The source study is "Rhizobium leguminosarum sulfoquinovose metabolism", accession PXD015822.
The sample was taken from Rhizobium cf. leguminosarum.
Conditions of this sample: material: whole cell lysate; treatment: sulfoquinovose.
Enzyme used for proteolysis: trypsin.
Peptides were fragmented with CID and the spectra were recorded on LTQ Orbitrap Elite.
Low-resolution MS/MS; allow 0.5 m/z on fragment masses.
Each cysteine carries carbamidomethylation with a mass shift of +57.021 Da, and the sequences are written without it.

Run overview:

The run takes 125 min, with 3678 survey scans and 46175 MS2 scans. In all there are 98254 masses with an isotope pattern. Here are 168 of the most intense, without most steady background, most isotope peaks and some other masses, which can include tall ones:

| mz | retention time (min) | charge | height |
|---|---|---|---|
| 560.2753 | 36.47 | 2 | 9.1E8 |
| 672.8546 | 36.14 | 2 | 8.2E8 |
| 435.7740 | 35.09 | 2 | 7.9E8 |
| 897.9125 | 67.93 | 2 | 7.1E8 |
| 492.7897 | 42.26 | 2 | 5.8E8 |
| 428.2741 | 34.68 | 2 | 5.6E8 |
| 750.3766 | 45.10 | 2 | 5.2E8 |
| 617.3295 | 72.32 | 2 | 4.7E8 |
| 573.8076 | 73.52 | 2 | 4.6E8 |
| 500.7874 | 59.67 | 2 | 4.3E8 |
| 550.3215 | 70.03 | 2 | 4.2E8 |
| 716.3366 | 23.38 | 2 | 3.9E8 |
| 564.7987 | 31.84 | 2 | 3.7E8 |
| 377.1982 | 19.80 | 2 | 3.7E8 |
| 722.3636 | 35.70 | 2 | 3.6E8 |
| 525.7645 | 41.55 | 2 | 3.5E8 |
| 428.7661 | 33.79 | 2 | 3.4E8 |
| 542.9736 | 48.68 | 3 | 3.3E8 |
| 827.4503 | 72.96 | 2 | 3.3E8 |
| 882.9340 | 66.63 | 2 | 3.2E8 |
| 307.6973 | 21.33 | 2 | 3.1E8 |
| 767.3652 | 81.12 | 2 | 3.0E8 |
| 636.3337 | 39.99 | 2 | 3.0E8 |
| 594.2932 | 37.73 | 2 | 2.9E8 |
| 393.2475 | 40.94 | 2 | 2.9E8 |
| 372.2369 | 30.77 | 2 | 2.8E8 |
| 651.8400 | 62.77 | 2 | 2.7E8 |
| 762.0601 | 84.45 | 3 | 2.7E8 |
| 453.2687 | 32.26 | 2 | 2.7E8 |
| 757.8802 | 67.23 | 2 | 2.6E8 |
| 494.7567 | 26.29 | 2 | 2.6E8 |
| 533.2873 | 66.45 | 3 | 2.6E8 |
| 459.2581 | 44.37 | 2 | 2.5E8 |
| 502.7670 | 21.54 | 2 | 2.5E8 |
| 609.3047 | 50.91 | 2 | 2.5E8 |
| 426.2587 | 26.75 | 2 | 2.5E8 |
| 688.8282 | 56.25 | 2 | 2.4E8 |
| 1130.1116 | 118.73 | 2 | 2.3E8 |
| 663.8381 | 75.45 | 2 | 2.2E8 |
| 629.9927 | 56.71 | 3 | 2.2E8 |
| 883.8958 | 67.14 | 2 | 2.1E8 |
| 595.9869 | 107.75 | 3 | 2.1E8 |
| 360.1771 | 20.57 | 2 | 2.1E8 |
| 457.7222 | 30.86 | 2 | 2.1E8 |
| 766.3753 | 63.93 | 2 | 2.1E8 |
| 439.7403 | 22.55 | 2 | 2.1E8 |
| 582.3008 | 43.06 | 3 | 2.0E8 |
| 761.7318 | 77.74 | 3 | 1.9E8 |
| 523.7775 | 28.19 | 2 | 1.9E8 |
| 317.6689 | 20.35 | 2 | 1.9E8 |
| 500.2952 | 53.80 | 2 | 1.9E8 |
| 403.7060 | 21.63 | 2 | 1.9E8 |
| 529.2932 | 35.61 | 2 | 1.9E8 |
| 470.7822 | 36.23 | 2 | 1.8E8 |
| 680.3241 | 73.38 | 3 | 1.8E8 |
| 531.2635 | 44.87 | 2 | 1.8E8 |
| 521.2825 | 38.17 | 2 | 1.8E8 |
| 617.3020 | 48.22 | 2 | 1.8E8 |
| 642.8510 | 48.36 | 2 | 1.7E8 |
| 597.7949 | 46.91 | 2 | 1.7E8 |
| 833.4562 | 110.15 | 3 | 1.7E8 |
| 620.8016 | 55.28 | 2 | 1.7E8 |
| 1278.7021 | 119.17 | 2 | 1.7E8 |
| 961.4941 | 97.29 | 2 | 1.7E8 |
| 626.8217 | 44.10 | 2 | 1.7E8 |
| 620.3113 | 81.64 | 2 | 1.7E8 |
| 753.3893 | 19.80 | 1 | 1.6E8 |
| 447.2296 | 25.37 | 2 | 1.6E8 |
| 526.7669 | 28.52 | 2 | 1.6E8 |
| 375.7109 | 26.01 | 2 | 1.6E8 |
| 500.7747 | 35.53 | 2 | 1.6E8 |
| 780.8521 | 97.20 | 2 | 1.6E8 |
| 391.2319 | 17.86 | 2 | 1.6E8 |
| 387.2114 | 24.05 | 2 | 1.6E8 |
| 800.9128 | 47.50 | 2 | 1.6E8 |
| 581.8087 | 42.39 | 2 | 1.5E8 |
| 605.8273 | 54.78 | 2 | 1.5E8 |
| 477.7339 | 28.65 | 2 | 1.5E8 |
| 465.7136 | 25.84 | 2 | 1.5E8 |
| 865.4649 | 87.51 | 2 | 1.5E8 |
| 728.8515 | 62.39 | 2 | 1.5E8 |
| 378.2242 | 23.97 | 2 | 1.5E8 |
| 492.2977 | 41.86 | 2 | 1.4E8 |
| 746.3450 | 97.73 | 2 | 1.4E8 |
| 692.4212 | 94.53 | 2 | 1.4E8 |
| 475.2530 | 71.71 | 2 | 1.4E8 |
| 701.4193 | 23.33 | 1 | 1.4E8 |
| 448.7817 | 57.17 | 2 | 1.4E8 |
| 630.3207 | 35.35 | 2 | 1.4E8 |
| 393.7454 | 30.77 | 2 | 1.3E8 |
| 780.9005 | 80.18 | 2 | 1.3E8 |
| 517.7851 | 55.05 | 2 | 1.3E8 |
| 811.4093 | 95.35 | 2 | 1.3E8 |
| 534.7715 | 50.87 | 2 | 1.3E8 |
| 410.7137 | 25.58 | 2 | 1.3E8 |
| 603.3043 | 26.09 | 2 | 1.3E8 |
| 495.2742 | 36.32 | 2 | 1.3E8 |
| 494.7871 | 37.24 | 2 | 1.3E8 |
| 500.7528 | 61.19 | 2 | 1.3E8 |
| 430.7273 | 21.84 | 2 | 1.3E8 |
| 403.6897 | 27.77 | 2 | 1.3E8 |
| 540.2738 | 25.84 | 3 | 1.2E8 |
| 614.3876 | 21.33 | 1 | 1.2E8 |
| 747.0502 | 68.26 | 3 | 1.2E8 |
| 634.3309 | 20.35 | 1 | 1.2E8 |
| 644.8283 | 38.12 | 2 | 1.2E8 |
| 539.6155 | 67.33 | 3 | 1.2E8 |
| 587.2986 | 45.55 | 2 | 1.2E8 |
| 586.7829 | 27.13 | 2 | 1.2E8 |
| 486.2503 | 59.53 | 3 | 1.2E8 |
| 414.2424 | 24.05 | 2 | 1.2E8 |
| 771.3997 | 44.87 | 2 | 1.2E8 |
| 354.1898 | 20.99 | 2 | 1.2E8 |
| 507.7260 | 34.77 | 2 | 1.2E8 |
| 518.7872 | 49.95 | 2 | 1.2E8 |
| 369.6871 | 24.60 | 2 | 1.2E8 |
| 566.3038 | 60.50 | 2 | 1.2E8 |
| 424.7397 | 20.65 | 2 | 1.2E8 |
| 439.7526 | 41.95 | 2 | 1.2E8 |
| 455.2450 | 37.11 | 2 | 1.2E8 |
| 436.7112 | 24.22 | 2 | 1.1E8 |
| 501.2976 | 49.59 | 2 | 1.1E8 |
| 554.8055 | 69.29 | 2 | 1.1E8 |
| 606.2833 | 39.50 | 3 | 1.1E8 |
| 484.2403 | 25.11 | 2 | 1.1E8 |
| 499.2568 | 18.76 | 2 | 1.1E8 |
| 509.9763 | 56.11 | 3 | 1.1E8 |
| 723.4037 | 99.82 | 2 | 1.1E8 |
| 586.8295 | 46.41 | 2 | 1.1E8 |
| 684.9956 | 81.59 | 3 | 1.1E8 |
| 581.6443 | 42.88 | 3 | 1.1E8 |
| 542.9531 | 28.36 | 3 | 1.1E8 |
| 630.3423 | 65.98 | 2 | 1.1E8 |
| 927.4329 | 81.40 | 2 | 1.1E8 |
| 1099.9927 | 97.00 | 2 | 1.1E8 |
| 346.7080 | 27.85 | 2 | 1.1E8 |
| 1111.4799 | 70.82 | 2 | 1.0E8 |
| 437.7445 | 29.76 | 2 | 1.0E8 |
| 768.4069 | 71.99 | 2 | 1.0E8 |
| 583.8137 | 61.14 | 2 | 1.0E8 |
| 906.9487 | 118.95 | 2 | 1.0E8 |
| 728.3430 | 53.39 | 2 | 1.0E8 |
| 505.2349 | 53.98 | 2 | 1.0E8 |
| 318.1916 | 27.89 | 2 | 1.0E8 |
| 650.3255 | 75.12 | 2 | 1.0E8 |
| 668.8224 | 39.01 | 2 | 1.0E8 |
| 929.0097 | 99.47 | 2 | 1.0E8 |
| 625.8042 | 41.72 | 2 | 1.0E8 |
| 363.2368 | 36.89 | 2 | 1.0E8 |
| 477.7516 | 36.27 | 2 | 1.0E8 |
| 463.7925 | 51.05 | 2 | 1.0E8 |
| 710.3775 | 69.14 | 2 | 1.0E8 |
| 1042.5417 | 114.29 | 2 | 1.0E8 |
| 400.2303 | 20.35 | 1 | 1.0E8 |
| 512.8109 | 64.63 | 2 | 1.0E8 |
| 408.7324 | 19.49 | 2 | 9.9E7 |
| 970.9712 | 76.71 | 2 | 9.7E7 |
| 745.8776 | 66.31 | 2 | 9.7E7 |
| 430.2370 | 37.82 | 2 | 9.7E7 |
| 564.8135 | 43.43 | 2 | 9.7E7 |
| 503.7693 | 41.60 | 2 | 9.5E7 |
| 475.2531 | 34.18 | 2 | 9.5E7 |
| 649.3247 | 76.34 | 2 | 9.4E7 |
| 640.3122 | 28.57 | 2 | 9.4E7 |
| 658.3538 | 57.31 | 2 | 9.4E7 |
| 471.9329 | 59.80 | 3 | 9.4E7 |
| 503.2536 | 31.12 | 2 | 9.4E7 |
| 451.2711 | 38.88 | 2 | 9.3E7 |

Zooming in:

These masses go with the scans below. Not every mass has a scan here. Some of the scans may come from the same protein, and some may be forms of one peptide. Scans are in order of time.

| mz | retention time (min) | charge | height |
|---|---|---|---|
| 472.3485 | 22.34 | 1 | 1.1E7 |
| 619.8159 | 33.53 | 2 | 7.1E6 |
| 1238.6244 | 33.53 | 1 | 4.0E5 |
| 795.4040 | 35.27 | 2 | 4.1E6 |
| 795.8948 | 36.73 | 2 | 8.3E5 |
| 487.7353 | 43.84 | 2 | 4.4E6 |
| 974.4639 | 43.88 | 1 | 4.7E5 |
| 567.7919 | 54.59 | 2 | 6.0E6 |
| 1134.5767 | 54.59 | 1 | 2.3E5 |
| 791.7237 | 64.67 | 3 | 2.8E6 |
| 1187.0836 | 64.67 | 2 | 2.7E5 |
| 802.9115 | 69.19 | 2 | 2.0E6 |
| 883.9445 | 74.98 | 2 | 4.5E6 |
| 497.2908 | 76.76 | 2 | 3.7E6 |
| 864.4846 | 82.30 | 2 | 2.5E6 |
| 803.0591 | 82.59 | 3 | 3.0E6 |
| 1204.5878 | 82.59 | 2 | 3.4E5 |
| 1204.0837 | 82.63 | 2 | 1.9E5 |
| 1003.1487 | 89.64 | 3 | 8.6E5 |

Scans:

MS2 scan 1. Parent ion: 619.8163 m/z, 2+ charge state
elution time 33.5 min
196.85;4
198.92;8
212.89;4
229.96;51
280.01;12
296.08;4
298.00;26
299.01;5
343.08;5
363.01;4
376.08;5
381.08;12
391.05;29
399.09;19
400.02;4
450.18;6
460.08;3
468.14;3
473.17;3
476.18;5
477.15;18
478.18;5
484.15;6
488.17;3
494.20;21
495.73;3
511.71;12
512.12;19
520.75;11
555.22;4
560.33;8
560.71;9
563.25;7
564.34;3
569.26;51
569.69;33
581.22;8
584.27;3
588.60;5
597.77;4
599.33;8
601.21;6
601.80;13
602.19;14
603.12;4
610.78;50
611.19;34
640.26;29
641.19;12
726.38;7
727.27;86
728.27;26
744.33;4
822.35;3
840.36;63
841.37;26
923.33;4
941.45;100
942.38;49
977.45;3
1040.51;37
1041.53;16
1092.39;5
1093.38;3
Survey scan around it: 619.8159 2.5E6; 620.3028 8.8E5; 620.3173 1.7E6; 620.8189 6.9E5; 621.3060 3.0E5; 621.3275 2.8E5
Identified fragments: 198.92 [b(2)], 280.01 [b(3)-18], 298.00 [b(3)], 376.08 [y(3)], 381.08 [b(4)-18], 399.09 [b(4)], 400.02 [b(4) 13C], 460.08 [y(4)-17], 477.15 [y(4)], 478.18 [y(4) 13C], 494.20 [b(5)-18], 511.71 [y(9)-18(2+)], 520.75 [y(9)(2+)], 569.26 [y(10)(2+)], 581.22 [b(6)-18], 599.33 [b(6)], 610.78 [precursor-18(2+)], 640.26 [y(5)], 641.19 [y(5) 13C], 727.27 [y(6)], 728.27 [y(6) 13C], 744.33 [b(7)-18], 822.35 [y(7)-18], 840.36 [y(7)], 841.37 [y(7) 13C], 923.33 [y(8)-18], 941.45 [y(8)], 942.38 [y(8) 13C], 977.45 [b(9)], 1040.51 [y(9)], 1041.53 [y(9) 13C], 1092.39 [b(10)], 1093.38 [b(10) 13C]
Plausible peptides: {"TPVTLSYTNDK": "near certain, 99%"}
From: Membrane protein insertase YidC (yidC, A0A7Y2R371, Rhizobium laguerreae)

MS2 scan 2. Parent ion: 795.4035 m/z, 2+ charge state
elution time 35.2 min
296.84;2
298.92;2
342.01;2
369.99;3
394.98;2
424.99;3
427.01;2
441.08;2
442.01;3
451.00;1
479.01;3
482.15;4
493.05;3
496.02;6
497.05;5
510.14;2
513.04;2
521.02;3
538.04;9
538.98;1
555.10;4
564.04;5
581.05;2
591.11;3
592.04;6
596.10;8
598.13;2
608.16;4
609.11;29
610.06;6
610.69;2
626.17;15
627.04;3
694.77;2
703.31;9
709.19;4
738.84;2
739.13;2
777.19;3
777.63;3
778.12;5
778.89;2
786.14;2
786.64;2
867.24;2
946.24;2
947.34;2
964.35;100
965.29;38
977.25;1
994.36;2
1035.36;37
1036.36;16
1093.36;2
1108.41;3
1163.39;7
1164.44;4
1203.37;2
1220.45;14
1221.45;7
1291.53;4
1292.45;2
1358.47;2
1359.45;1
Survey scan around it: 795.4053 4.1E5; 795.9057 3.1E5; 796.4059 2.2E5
Identified fragments: 298.92 [b(3)], 369.99 [b(4)], 482.15 [y(4)], 538.04 [b(6)-17], 538.98 [b(6)-17 13C], 555.10 [b(6)], 596.10 [y(5)], 608.16 [b(7)-18], 609.11 [b(7)-17], 610.06 [b(7)-17 13C], 626.17 [b(7)], 627.04 [b(7) 13C], 703.31 [y(14)(2+)], 709.19 [y(6)], 777.19 [b(9)-17], 947.34 [y(9)-17], 964.35 [y(9)], 965.29 [y(9) 13C], 994.36 [b(11)], 1035.36 [y(10)], 1036.36 [y(10) 13C], 1108.41 [b(12)], 1163.39 [y(11)], 1164.44 [y(11) 13C], 1220.45 [y(12)], 1221.45 [y(12) 13C], 1291.53 [y(13)], 1292.45 [y(13) 13C]
Plausible peptides: {"IANAGQAPASLNSYGR": "near certain, 99%"}
From: Membrane protein insertase YidC (yidC, A0A7Y2R371, Rhizobium laguerreae)

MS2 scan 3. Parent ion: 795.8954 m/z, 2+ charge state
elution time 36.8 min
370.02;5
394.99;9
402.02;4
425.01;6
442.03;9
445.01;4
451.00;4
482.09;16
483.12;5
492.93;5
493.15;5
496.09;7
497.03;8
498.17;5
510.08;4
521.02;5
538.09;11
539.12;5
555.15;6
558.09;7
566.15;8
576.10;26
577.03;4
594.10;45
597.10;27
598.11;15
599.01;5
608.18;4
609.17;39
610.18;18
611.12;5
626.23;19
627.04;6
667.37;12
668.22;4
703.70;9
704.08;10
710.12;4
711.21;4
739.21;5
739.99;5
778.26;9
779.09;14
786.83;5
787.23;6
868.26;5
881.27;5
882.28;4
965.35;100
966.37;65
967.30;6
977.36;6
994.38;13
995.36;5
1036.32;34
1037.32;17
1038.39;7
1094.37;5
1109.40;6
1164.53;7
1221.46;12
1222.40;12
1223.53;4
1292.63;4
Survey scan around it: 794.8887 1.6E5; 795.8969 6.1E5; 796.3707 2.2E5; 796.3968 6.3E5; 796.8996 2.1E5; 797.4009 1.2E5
Against scan 2, the neutral mass is about 0.98 Da heavier. Recurring here: scan 2's b(4), b(6), b(7), b(11), y(4) and y(14)(2+).
Identified fragments: 370.02 [b(4)], 394.99 [y(3)], 482.09 [y(4)], 538.09 [b(6)-17], 539.12 [b(6)-17 13C], 555.15 [b(6)], 597.10 [y(5)], 608.18 [b(7)-18], 609.17 [b(7)-17], 610.18 [b(7)-17 13C], 626.23 [b(7)], 627.04 [b(7) 13C], 703.70 [y(14)(2+)], 710.12 [y(6)], 739.21 [y(15)(2+)], 786.83 [precursor-18(2+)], 868.26 [y(8)], 881.27 [b(10)], 882.28 [b(10) 13C], 965.35 [y(9)], 966.37 [y(9) 13C], 977.36 [b(11)-17], 994.38 [b(11)], 995.36 [b(11) 13C], 1036.32 [y(10)], 1037.32 [y(10) 13C], 1109.40 [b(12)], 1164.53 [y(11)], 1221.46 [y(12)], 1222.40 [y(12) 13C], 1292.63 [y(13)]
Plausible peptides: {"IANAGQAPASLN(deam)SYGR": "near certain, 98%"}
From: Membrane protein insertase YidC (yidC, A0A7Y2R371, Rhizobium laguerreae)

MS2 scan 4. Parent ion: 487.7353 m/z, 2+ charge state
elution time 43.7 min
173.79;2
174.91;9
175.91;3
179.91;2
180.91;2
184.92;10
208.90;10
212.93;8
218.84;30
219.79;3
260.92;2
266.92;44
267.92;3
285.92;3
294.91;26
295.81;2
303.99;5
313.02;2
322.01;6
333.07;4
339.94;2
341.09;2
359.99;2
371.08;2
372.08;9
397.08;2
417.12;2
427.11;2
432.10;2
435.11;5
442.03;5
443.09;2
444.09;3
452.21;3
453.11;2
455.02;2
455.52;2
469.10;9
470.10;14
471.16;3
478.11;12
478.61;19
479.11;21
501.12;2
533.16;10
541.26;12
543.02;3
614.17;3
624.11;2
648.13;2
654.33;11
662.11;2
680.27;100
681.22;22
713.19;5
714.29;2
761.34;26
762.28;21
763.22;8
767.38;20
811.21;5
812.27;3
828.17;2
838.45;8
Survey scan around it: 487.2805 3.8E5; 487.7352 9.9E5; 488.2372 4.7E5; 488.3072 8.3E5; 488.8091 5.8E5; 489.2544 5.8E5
Identified fragments: 266.92 [a(2) or y(5)(2+)], 294.91 [b(2)], 333.07 [y(3)], 432.10 [y(4)], 442.03 [b(3)], 443.09 [b(3) 13C], 478.61 [precursor-18(2+)], 533.16 [y(5)], 543.02 [b(4)], 614.17 [a(5)], 680.27 [y(6)], 681.22 [y(6) 13C], 713.19 [b(6)], 714.29 [b(6) 13C]
Plausible peptides: {"YMFTVADK": "near certain, 99%"}
From: Membrane protein insertase YidC (yidC, A0A7Y2R371, Rhizobium laguerreae)

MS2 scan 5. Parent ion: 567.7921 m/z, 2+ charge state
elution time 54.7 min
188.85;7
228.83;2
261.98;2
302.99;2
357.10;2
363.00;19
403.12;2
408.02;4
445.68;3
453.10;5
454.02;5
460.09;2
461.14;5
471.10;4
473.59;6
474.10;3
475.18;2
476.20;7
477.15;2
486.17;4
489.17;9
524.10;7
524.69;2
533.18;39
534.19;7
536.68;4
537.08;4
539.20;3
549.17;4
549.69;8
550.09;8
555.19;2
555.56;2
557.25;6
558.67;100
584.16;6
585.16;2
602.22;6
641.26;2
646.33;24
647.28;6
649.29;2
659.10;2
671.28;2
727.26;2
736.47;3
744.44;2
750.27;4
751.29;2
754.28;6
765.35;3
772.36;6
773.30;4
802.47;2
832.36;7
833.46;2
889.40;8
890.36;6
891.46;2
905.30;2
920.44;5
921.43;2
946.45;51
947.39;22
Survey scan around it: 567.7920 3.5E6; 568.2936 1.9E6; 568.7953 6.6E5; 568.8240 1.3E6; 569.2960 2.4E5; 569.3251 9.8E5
Identified fragments: 261.98 [y(2)], 302.99 [b(4)], 363.00 [y(3)], 461.14 [a(5)], 471.10 [b(5)-18], 476.20 [y(4)], 477.15 [y(4) 13C], 489.17 [b(5)], 533.18 [y(5)], 534.19 [y(5) 13C], 558.67 [precursor-18(2+)], 584.16 [b(6)-18], 585.16 [b(6)-18 13C], 602.22 [b(6)], 641.26 [b(7)-18], 646.33 [y(6)], 647.28 [y(6) 13C], 754.28 [b(8)-18], 772.36 [b(8)], 773.30 [b(8) 13C], 832.36 [y(7)], 833.46 [y(7) 13C], 889.40 [y(8)], 946.45 [y(9)], 947.39 [y(9) 13C]
Plausible peptides: {"STGGWLGITDK": "near certain, 99%"}
From: Membrane protein insertase YidC (yidC, A0A7Y2R371, Rhizobium laguerreae)

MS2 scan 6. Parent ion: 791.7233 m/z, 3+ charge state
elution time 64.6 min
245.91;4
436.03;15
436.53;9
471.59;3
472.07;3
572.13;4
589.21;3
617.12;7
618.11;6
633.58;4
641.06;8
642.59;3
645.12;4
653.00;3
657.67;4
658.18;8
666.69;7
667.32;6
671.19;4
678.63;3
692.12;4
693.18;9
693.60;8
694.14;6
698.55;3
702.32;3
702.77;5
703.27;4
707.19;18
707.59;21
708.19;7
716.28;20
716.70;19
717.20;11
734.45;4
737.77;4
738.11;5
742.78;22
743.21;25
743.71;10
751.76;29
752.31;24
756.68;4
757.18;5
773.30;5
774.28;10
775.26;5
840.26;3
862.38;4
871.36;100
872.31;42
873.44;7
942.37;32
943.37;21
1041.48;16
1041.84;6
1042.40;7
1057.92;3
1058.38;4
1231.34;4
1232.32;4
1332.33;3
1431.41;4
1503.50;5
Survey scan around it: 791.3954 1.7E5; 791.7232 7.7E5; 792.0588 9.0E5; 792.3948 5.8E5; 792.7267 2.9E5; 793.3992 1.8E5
Identified fragments: 436.03 [y(8)(2+)], 471.59 [y(9)(2+)], 589.21 [y(5)], 641.06 [b(5)], 657.67 [b(11)-18(2+)], 666.69 [b(11)(2+)], 707.19 [b(12)-18(2+)], 716.28 [b(12)(2+)], 742.78 [b(13)-18(2+)], 751.76 [b(13)(2+)], 774.28 [y(7)], 775.26 [y(7) 13C], 871.36 [y(8)], 872.31 [y(8) 13C], 942.37 [y(9)], 943.37 [y(9) 13C], 1041.48 [y(10)], 1231.34 [b(10)], 1332.33 [b(11)], 1431.41 [b(12)]
Plausible peptides: {"YQADYKEDAFTVAPGQSIELK": "near certain, 99%"}
From: Membrane protein insertase YidC (yidC, A0A7Y2R371, Rhizobium laguerreae)

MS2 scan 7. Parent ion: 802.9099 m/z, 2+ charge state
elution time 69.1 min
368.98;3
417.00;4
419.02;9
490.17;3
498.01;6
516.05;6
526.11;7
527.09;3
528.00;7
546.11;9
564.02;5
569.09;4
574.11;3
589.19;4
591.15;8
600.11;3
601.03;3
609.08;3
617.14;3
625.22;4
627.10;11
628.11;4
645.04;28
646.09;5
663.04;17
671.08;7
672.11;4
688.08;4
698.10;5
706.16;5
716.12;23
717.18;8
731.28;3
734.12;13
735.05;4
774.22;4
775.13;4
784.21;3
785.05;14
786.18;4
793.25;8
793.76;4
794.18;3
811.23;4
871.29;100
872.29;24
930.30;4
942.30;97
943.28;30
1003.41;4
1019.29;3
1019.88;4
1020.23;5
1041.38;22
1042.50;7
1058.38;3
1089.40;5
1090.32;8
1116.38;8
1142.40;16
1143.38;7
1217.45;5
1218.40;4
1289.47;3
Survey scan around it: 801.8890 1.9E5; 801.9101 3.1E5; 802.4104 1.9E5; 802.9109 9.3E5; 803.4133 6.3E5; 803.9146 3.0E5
Compared with scan 6, the neutral mass is about 768.34 Da lighter. Shared peaks include scan 6's y(5), y(7), y(8), y(9) and y(10). Moved by the same mass: scan 6's b(11) to 564.02 (b(5) here), b(12) to 663.04 (b(6) here).
Identified fragments: 546.11 [b(5)-18], 564.02 [b(5)], 589.19 [y(5)], 645.04 [b(6)-18], 663.04 [b(6)], 706.16 [a(7)], 716.12 [b(7)-18], 717.18 [y(6)], 734.12 [b(7)], 735.05 [b(7) 13C], 774.22 [y(7)], 793.76 [precursor-18(2+)], 871.29 [y(8)], 872.29 [y(8) 13C], 942.30 [y(9)], 943.28 [y(9) 13C], 1041.38 [y(10)], 1042.50 [y(10) 13C], 1142.40 [y(11)], 1143.38 [y(11) 13C], 1289.47 [y(12)]
Plausible peptides: {"EDAFTVAPGQSIELK": "near certain, 99%"}
From: Membrane protein insertase YidC (yidC, A0A7Y2R371, Rhizobium laguerreae)

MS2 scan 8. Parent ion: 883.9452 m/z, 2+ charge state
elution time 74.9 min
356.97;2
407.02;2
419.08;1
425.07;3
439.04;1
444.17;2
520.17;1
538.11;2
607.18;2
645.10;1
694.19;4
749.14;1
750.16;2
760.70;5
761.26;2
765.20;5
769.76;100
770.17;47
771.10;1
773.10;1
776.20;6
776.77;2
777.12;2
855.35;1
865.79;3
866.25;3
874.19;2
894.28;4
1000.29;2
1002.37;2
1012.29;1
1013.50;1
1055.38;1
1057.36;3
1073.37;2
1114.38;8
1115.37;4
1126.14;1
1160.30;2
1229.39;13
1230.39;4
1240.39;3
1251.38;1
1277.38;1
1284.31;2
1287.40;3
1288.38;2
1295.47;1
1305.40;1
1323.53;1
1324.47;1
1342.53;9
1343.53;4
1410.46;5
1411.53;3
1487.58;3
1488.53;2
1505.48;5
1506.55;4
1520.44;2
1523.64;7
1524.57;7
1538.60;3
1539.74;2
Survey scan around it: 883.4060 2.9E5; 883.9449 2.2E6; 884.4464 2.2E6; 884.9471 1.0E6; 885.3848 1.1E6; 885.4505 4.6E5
Identified fragments: 407.02 [b(4)-18], 425.07 [b(4)], 444.17 [y(4)], 538.11 [b(5)], 607.18 [y(5)], 694.19 [y(6)], 760.70 [y(14)-18(2+)], 765.20 [y(7)], 769.76 [y(14)(2+)], 894.28 [y(8)], 1002.37 [b(9)], 1057.36 [y(9)], 1073.37 [b(10)], 1114.38 [y(10)], 1115.37 [y(10) 13C], 1229.39 [y(11)], 1230.39 [y(11) 13C], 1342.53 [y(12)], 1343.53 [y(12) 13C], 1410.46 [b(13)], 1411.53 [b(13) 13C], 1505.48 [b(14)-18], 1523.64 [b(14)], 1524.57 [b(14) 13C], 1538.60 [y(14)], 1539.74 [y(14) 13C]
Plausible peptides: {"EVPVIDGYEASYSIPK": "near certain, 99%"}
From: Membrane protein insertase YidC (yidC, A0A7Y2R371, Rhizobium laguerreae)

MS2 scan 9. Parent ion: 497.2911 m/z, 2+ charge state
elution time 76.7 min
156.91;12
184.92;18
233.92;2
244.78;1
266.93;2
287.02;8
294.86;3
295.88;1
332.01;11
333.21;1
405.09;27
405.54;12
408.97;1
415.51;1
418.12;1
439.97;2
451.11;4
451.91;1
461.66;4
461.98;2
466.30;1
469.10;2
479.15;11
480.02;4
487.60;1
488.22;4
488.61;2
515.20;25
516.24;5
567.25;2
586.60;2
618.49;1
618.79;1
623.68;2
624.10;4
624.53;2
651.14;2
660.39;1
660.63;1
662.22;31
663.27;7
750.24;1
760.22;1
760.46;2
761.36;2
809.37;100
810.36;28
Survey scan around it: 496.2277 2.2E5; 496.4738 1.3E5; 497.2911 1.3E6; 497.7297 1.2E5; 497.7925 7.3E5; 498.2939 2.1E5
Identified fragments: 156.91 [a(2)], 184.92 [b(2)], 287.02 [y(3)-18], 332.01 [b(3)], 405.09 [y(7)(2+)], 451.11 [a(4)], 461.66 [y(8)(2+)], 479.15 [b(4)], 480.02 [b(4) 13C], 488.22 [precursor-18(2+)], 515.20 [y(5)], 516.24 [y(5) 13C], 662.22 [y(6)], 663.27 [y(6) 13C], 809.37 [y(7)], 810.36 [y(7) 13C]
Plausible peptides: {"ALFFPLASK": "near certain, 99%"}
From: Membrane protein insertase YidC (yidC, A0A7Y2R371, Rhizobium laguerreae)

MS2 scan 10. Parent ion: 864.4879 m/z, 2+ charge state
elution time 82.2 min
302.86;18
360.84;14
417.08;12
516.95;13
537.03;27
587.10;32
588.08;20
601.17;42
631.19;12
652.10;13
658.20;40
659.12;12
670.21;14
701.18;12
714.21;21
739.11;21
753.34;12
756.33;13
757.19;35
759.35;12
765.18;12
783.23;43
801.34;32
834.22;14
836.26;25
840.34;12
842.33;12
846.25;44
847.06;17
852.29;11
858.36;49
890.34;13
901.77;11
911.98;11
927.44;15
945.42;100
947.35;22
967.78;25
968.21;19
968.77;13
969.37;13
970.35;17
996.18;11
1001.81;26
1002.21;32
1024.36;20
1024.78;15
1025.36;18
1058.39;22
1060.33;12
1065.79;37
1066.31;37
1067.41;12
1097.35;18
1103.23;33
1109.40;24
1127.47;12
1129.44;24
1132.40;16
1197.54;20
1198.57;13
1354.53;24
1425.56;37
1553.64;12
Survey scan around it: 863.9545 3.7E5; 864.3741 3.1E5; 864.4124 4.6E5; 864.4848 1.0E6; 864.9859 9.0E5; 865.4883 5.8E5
Identified fragments: 302.86 [y(3)], 601.17 [y(6)], 652.10 [b(7)-18], 670.21 [b(7)], 714.21 [y(7)], 765.18 [b(8)-18 or y(16)(2+)], 783.23 [b(8)], 801.34 [y(8)], 840.34 [y(9)-18], 852.29 [b(9)-18], 858.36 [y(9)], 927.44 [b(10)], 945.42 [y(10)], 1058.39 [y(11)], 1109.40 [b(12)-18], 1127.47 [b(12)], 1129.44 [y(12)], 1354.53 [b(14)], 1425.56 [b(15)], 1553.64 [b(17)]
Plausible peptides: {"VVIDTAALSGSINLAGAR": "near certain, 99%"}
From: Membrane protein insertase YidC (yidC, A0A7Y2R371, Rhizobium laguerreae)

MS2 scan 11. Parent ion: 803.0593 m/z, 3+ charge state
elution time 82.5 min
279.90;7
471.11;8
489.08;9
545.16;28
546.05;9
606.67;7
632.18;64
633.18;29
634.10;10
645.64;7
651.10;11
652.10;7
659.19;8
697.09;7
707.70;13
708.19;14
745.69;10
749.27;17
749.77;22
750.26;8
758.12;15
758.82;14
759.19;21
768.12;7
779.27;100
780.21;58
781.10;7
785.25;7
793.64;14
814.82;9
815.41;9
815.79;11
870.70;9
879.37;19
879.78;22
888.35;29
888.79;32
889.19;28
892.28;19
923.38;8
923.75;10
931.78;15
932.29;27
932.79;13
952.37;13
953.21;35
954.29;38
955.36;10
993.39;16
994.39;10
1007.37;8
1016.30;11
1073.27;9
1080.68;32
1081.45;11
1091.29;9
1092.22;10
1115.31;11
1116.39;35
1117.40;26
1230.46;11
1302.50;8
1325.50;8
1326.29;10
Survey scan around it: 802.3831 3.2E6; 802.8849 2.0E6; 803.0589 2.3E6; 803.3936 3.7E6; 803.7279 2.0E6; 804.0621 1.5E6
Identified fragments: 545.16 [y(5)], 546.05 [y(5) 13C], 632.18 [y(6)], 633.18 [y(6) 13C], 651.10 [b(12)(2+)], 659.19 [a(6) or y(12)(2+)], 708.19 [b(13)(2+)], 745.69 [y(14)(2+)], 749.27 [b(14)-18(2+)], 758.12 [b(14)(2+)], 779.27 [y(7)], 780.21 [y(7) 13C], 785.25 [b(7)-17], 814.82 [b(15)(2+)], 879.37 [b(16)-18(2+)], 888.79 [b(16)(2+)], 892.28 [y(8)], 932.29 [b(17)(2+)], 993.39 [y(9)], 994.39 [y(9) 13C], 1073.27 [b(10)-18], 1080.68 [b(20)(2+)], 1091.29 [b(10)]
Plausible peptides: {"GYHETVDDSSPIITLFSPAETK": "very likely, 90%"}
From: Membrane protein insertase YidC (yidC, A0A7Y2R371, Rhizobium laguerreae)

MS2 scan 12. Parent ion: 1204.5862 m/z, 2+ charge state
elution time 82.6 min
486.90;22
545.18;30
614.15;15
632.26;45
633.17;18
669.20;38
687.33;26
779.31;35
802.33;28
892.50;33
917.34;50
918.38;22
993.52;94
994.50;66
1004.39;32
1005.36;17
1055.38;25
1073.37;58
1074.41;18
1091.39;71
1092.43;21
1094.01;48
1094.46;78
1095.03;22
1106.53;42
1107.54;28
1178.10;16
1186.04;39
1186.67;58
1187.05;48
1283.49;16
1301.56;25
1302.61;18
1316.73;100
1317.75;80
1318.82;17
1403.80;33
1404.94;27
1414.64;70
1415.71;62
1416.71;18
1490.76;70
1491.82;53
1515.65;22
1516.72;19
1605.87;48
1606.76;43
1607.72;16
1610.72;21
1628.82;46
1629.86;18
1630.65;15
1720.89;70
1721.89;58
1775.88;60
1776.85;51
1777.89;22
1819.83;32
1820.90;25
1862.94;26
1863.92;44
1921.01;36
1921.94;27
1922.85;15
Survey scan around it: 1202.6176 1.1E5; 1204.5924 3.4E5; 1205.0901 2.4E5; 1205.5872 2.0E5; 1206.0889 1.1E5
Identified fragments: 545.18 [y(5)], 632.26 [y(6)], 633.17 [y(6) 13C], 669.20 [b(6)-18], 687.33 [b(6)], 779.31 [y(7)], 802.33 [b(7)], 892.50 [y(8)], 917.34 [b(8)], 918.38 [b(8) 13C], 993.52 [y(9)], 994.50 [y(9) 13C], 1004.39 [b(9)], 1005.36 [b(9) 13C], 1073.37 [b(10)-18], 1074.41 [b(10)-18 13C], 1091.39 [b(10)], 1092.43 [b(10) 13C], 1094.01 [y(20)(2+)], 1106.53 [y(10)], 1107.54 [y(10) 13C], 1283.49 [b(12)-18], 1301.56 [b(12)], 1302.61 [b(12) 13C], 1316.73 [y(12)], 1317.75 [y(12) 13C], 1403.80 [y(13)], 1404.94 [y(13) 13C], 1414.64 [b(13)], 1415.71 [b(13) 13C], 1490.76 [y(14)], 1491.82 [y(14) 13C], 1515.65 [b(14)], 1516.72 [b(14) 13C], 1605.87 [y(15)], 1606.76 [y(15) 13C], 1610.72 [b(15)-18], 1628.82 [b(15)], 1629.86 [b(15) 13C], 1720.89 [y(16)], 1721.89 [y(16) 13C], 1775.88 [b(16)], 1776.85 [b(16) 13C], 1819.83 [y(17)], 1820.90 [y(17) 13C], 1862.94 [b(17)], 1921.01 [y(18)], 1921.94 [y(18) 13C]
Plausible peptides: {"GYHETVDDSSPIITLFSPAETK at M+1": "near certain, 99%"}
From: Membrane protein insertase YidC (yidC, A0A7Y2R371, Rhizobium laguerreae)

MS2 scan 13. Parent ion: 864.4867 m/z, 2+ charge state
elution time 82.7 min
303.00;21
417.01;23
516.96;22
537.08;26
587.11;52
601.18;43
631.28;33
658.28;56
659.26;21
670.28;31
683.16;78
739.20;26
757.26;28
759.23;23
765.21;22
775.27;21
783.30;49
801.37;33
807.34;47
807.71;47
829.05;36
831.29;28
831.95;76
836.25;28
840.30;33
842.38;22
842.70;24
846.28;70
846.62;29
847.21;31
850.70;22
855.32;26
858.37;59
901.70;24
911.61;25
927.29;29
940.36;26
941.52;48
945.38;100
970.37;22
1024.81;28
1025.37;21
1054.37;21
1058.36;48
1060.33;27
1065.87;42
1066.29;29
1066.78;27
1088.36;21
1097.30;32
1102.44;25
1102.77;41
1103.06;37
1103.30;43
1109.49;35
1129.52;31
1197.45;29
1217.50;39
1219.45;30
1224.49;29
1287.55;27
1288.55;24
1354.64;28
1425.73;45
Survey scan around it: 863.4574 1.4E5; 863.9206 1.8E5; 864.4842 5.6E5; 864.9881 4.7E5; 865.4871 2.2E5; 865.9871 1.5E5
Same precursor as scan 10. Recurring here: scan 10's b(15), y(3), y(6), y(8), y(9), y(10), y(11) and y(12).
Identified fragments: 303.00 [y(3)], 601.18 [y(6)], 670.28 [b(7)], 765.21 [y(16)(2+) or b(8)-18], 783.30 [b(8)], 801.37 [y(8)], 842.38 [a(9)], 855.32 [precursor-18(2+)], 858.37 [y(9)], 927.29 [b(10) or y(10)-18], 945.38 [y(10)], 1058.36 [y(11)], 1109.49 [b(12)-18], 1129.52 [y(12)], 1224.49 [b(13)-17], 1354.64 [b(14)], 1425.73 [b(15)]
Plausible peptides: {"VVIDTAALSGSINLAGAR": "near certain, 99%"}
From: Membrane protein insertase YidC (yidC, A0A7Y2R371, Rhizobium laguerreae)

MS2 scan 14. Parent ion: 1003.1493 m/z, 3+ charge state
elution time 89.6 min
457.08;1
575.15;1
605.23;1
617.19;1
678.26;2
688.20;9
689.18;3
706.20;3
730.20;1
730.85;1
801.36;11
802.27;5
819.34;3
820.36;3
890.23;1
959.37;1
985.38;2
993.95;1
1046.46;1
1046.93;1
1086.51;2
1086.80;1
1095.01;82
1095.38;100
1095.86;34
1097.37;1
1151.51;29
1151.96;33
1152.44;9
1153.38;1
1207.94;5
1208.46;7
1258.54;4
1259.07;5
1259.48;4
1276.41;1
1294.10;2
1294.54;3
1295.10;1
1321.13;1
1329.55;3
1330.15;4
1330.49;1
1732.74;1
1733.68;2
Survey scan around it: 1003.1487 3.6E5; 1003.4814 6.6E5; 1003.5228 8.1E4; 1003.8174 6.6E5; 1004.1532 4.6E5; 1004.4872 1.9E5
Identified fragments: 688.20 [b(6)-18], 689.18 [b(6)-18 13C], 706.20 [b(6)], 801.36 [b(7)-18], 802.27 [b(7)-18 13C], 819.34 [b(7)], 1095.38 [y(20)(2+)], 1151.96 [y(21)(2+)], 1208.46 [y(22)(2+)], 1259.07 [y(23)(2+)], 1294.54 [y(24)(2+)], 1329.55 [y(25)(2+)]
Plausible peptides: {"YWAATIIPPQSAPYEASFSHFADGQPR": "very likely, 90%"}
From: Membrane protein insertase YidC (yidC, A0A7Y2R371, Rhizobium laguerreae)

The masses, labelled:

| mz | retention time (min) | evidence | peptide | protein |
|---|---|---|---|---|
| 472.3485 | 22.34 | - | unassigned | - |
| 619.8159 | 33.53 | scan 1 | TPVTLSYTNDK | yidC |
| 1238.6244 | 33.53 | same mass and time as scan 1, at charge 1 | TPVTLSYTNDK | yidC |
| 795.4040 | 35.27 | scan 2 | IANAGQAPASLNSYGR | yidC |
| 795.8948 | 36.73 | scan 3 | IANAGQAPASLN(deam)SYGR | yidC |
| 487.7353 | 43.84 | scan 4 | YMFTVADK | yidC |
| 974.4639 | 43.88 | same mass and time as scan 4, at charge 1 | YMFTVADK | yidC |
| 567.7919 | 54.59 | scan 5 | STGGWLGITDK | yidC |
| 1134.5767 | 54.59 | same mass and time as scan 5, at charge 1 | STGGWLGITDK | yidC |
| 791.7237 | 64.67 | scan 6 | YQADYKEDAFTVAPGQSIELK | yidC |
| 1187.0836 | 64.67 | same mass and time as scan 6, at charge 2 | YQADYKEDAFTVAPGQSIELK | yidC |
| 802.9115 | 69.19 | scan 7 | EDAFTVAPGQSIELK | yidC |
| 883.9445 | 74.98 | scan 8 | EVPVIDGYEASYSIPK | yidC |
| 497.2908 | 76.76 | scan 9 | ALFFPLASK | yidC |
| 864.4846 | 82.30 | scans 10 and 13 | VVIDTAALSGSINLAGAR | yidC |
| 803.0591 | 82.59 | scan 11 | GYHETVDDSSPIITLFSPAETK | yidC |
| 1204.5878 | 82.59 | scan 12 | GYHETVDDSSPIITLFSPAETK at M+1 | yidC |
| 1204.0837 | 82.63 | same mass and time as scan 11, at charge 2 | GYHETVDDSSPIITLFSPAETK | yidC |
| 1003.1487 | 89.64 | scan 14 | YWAATIIPPQSAPYEASFSHFADGQPR | yidC |

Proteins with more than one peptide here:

- Scans 1, 2, 3, 4, 5, 6, 7, 8, 9, 10, 11, 12, 13 and 14: 11 peptides of Membrane protein insertase YidC (yidC, A0A7Y2R371, Rhizobium laguerreae). These scans cover residues 87-104, 112-133, 170-180, 194-217, 263-321, 330-345 and 389-397 of its 597 residues.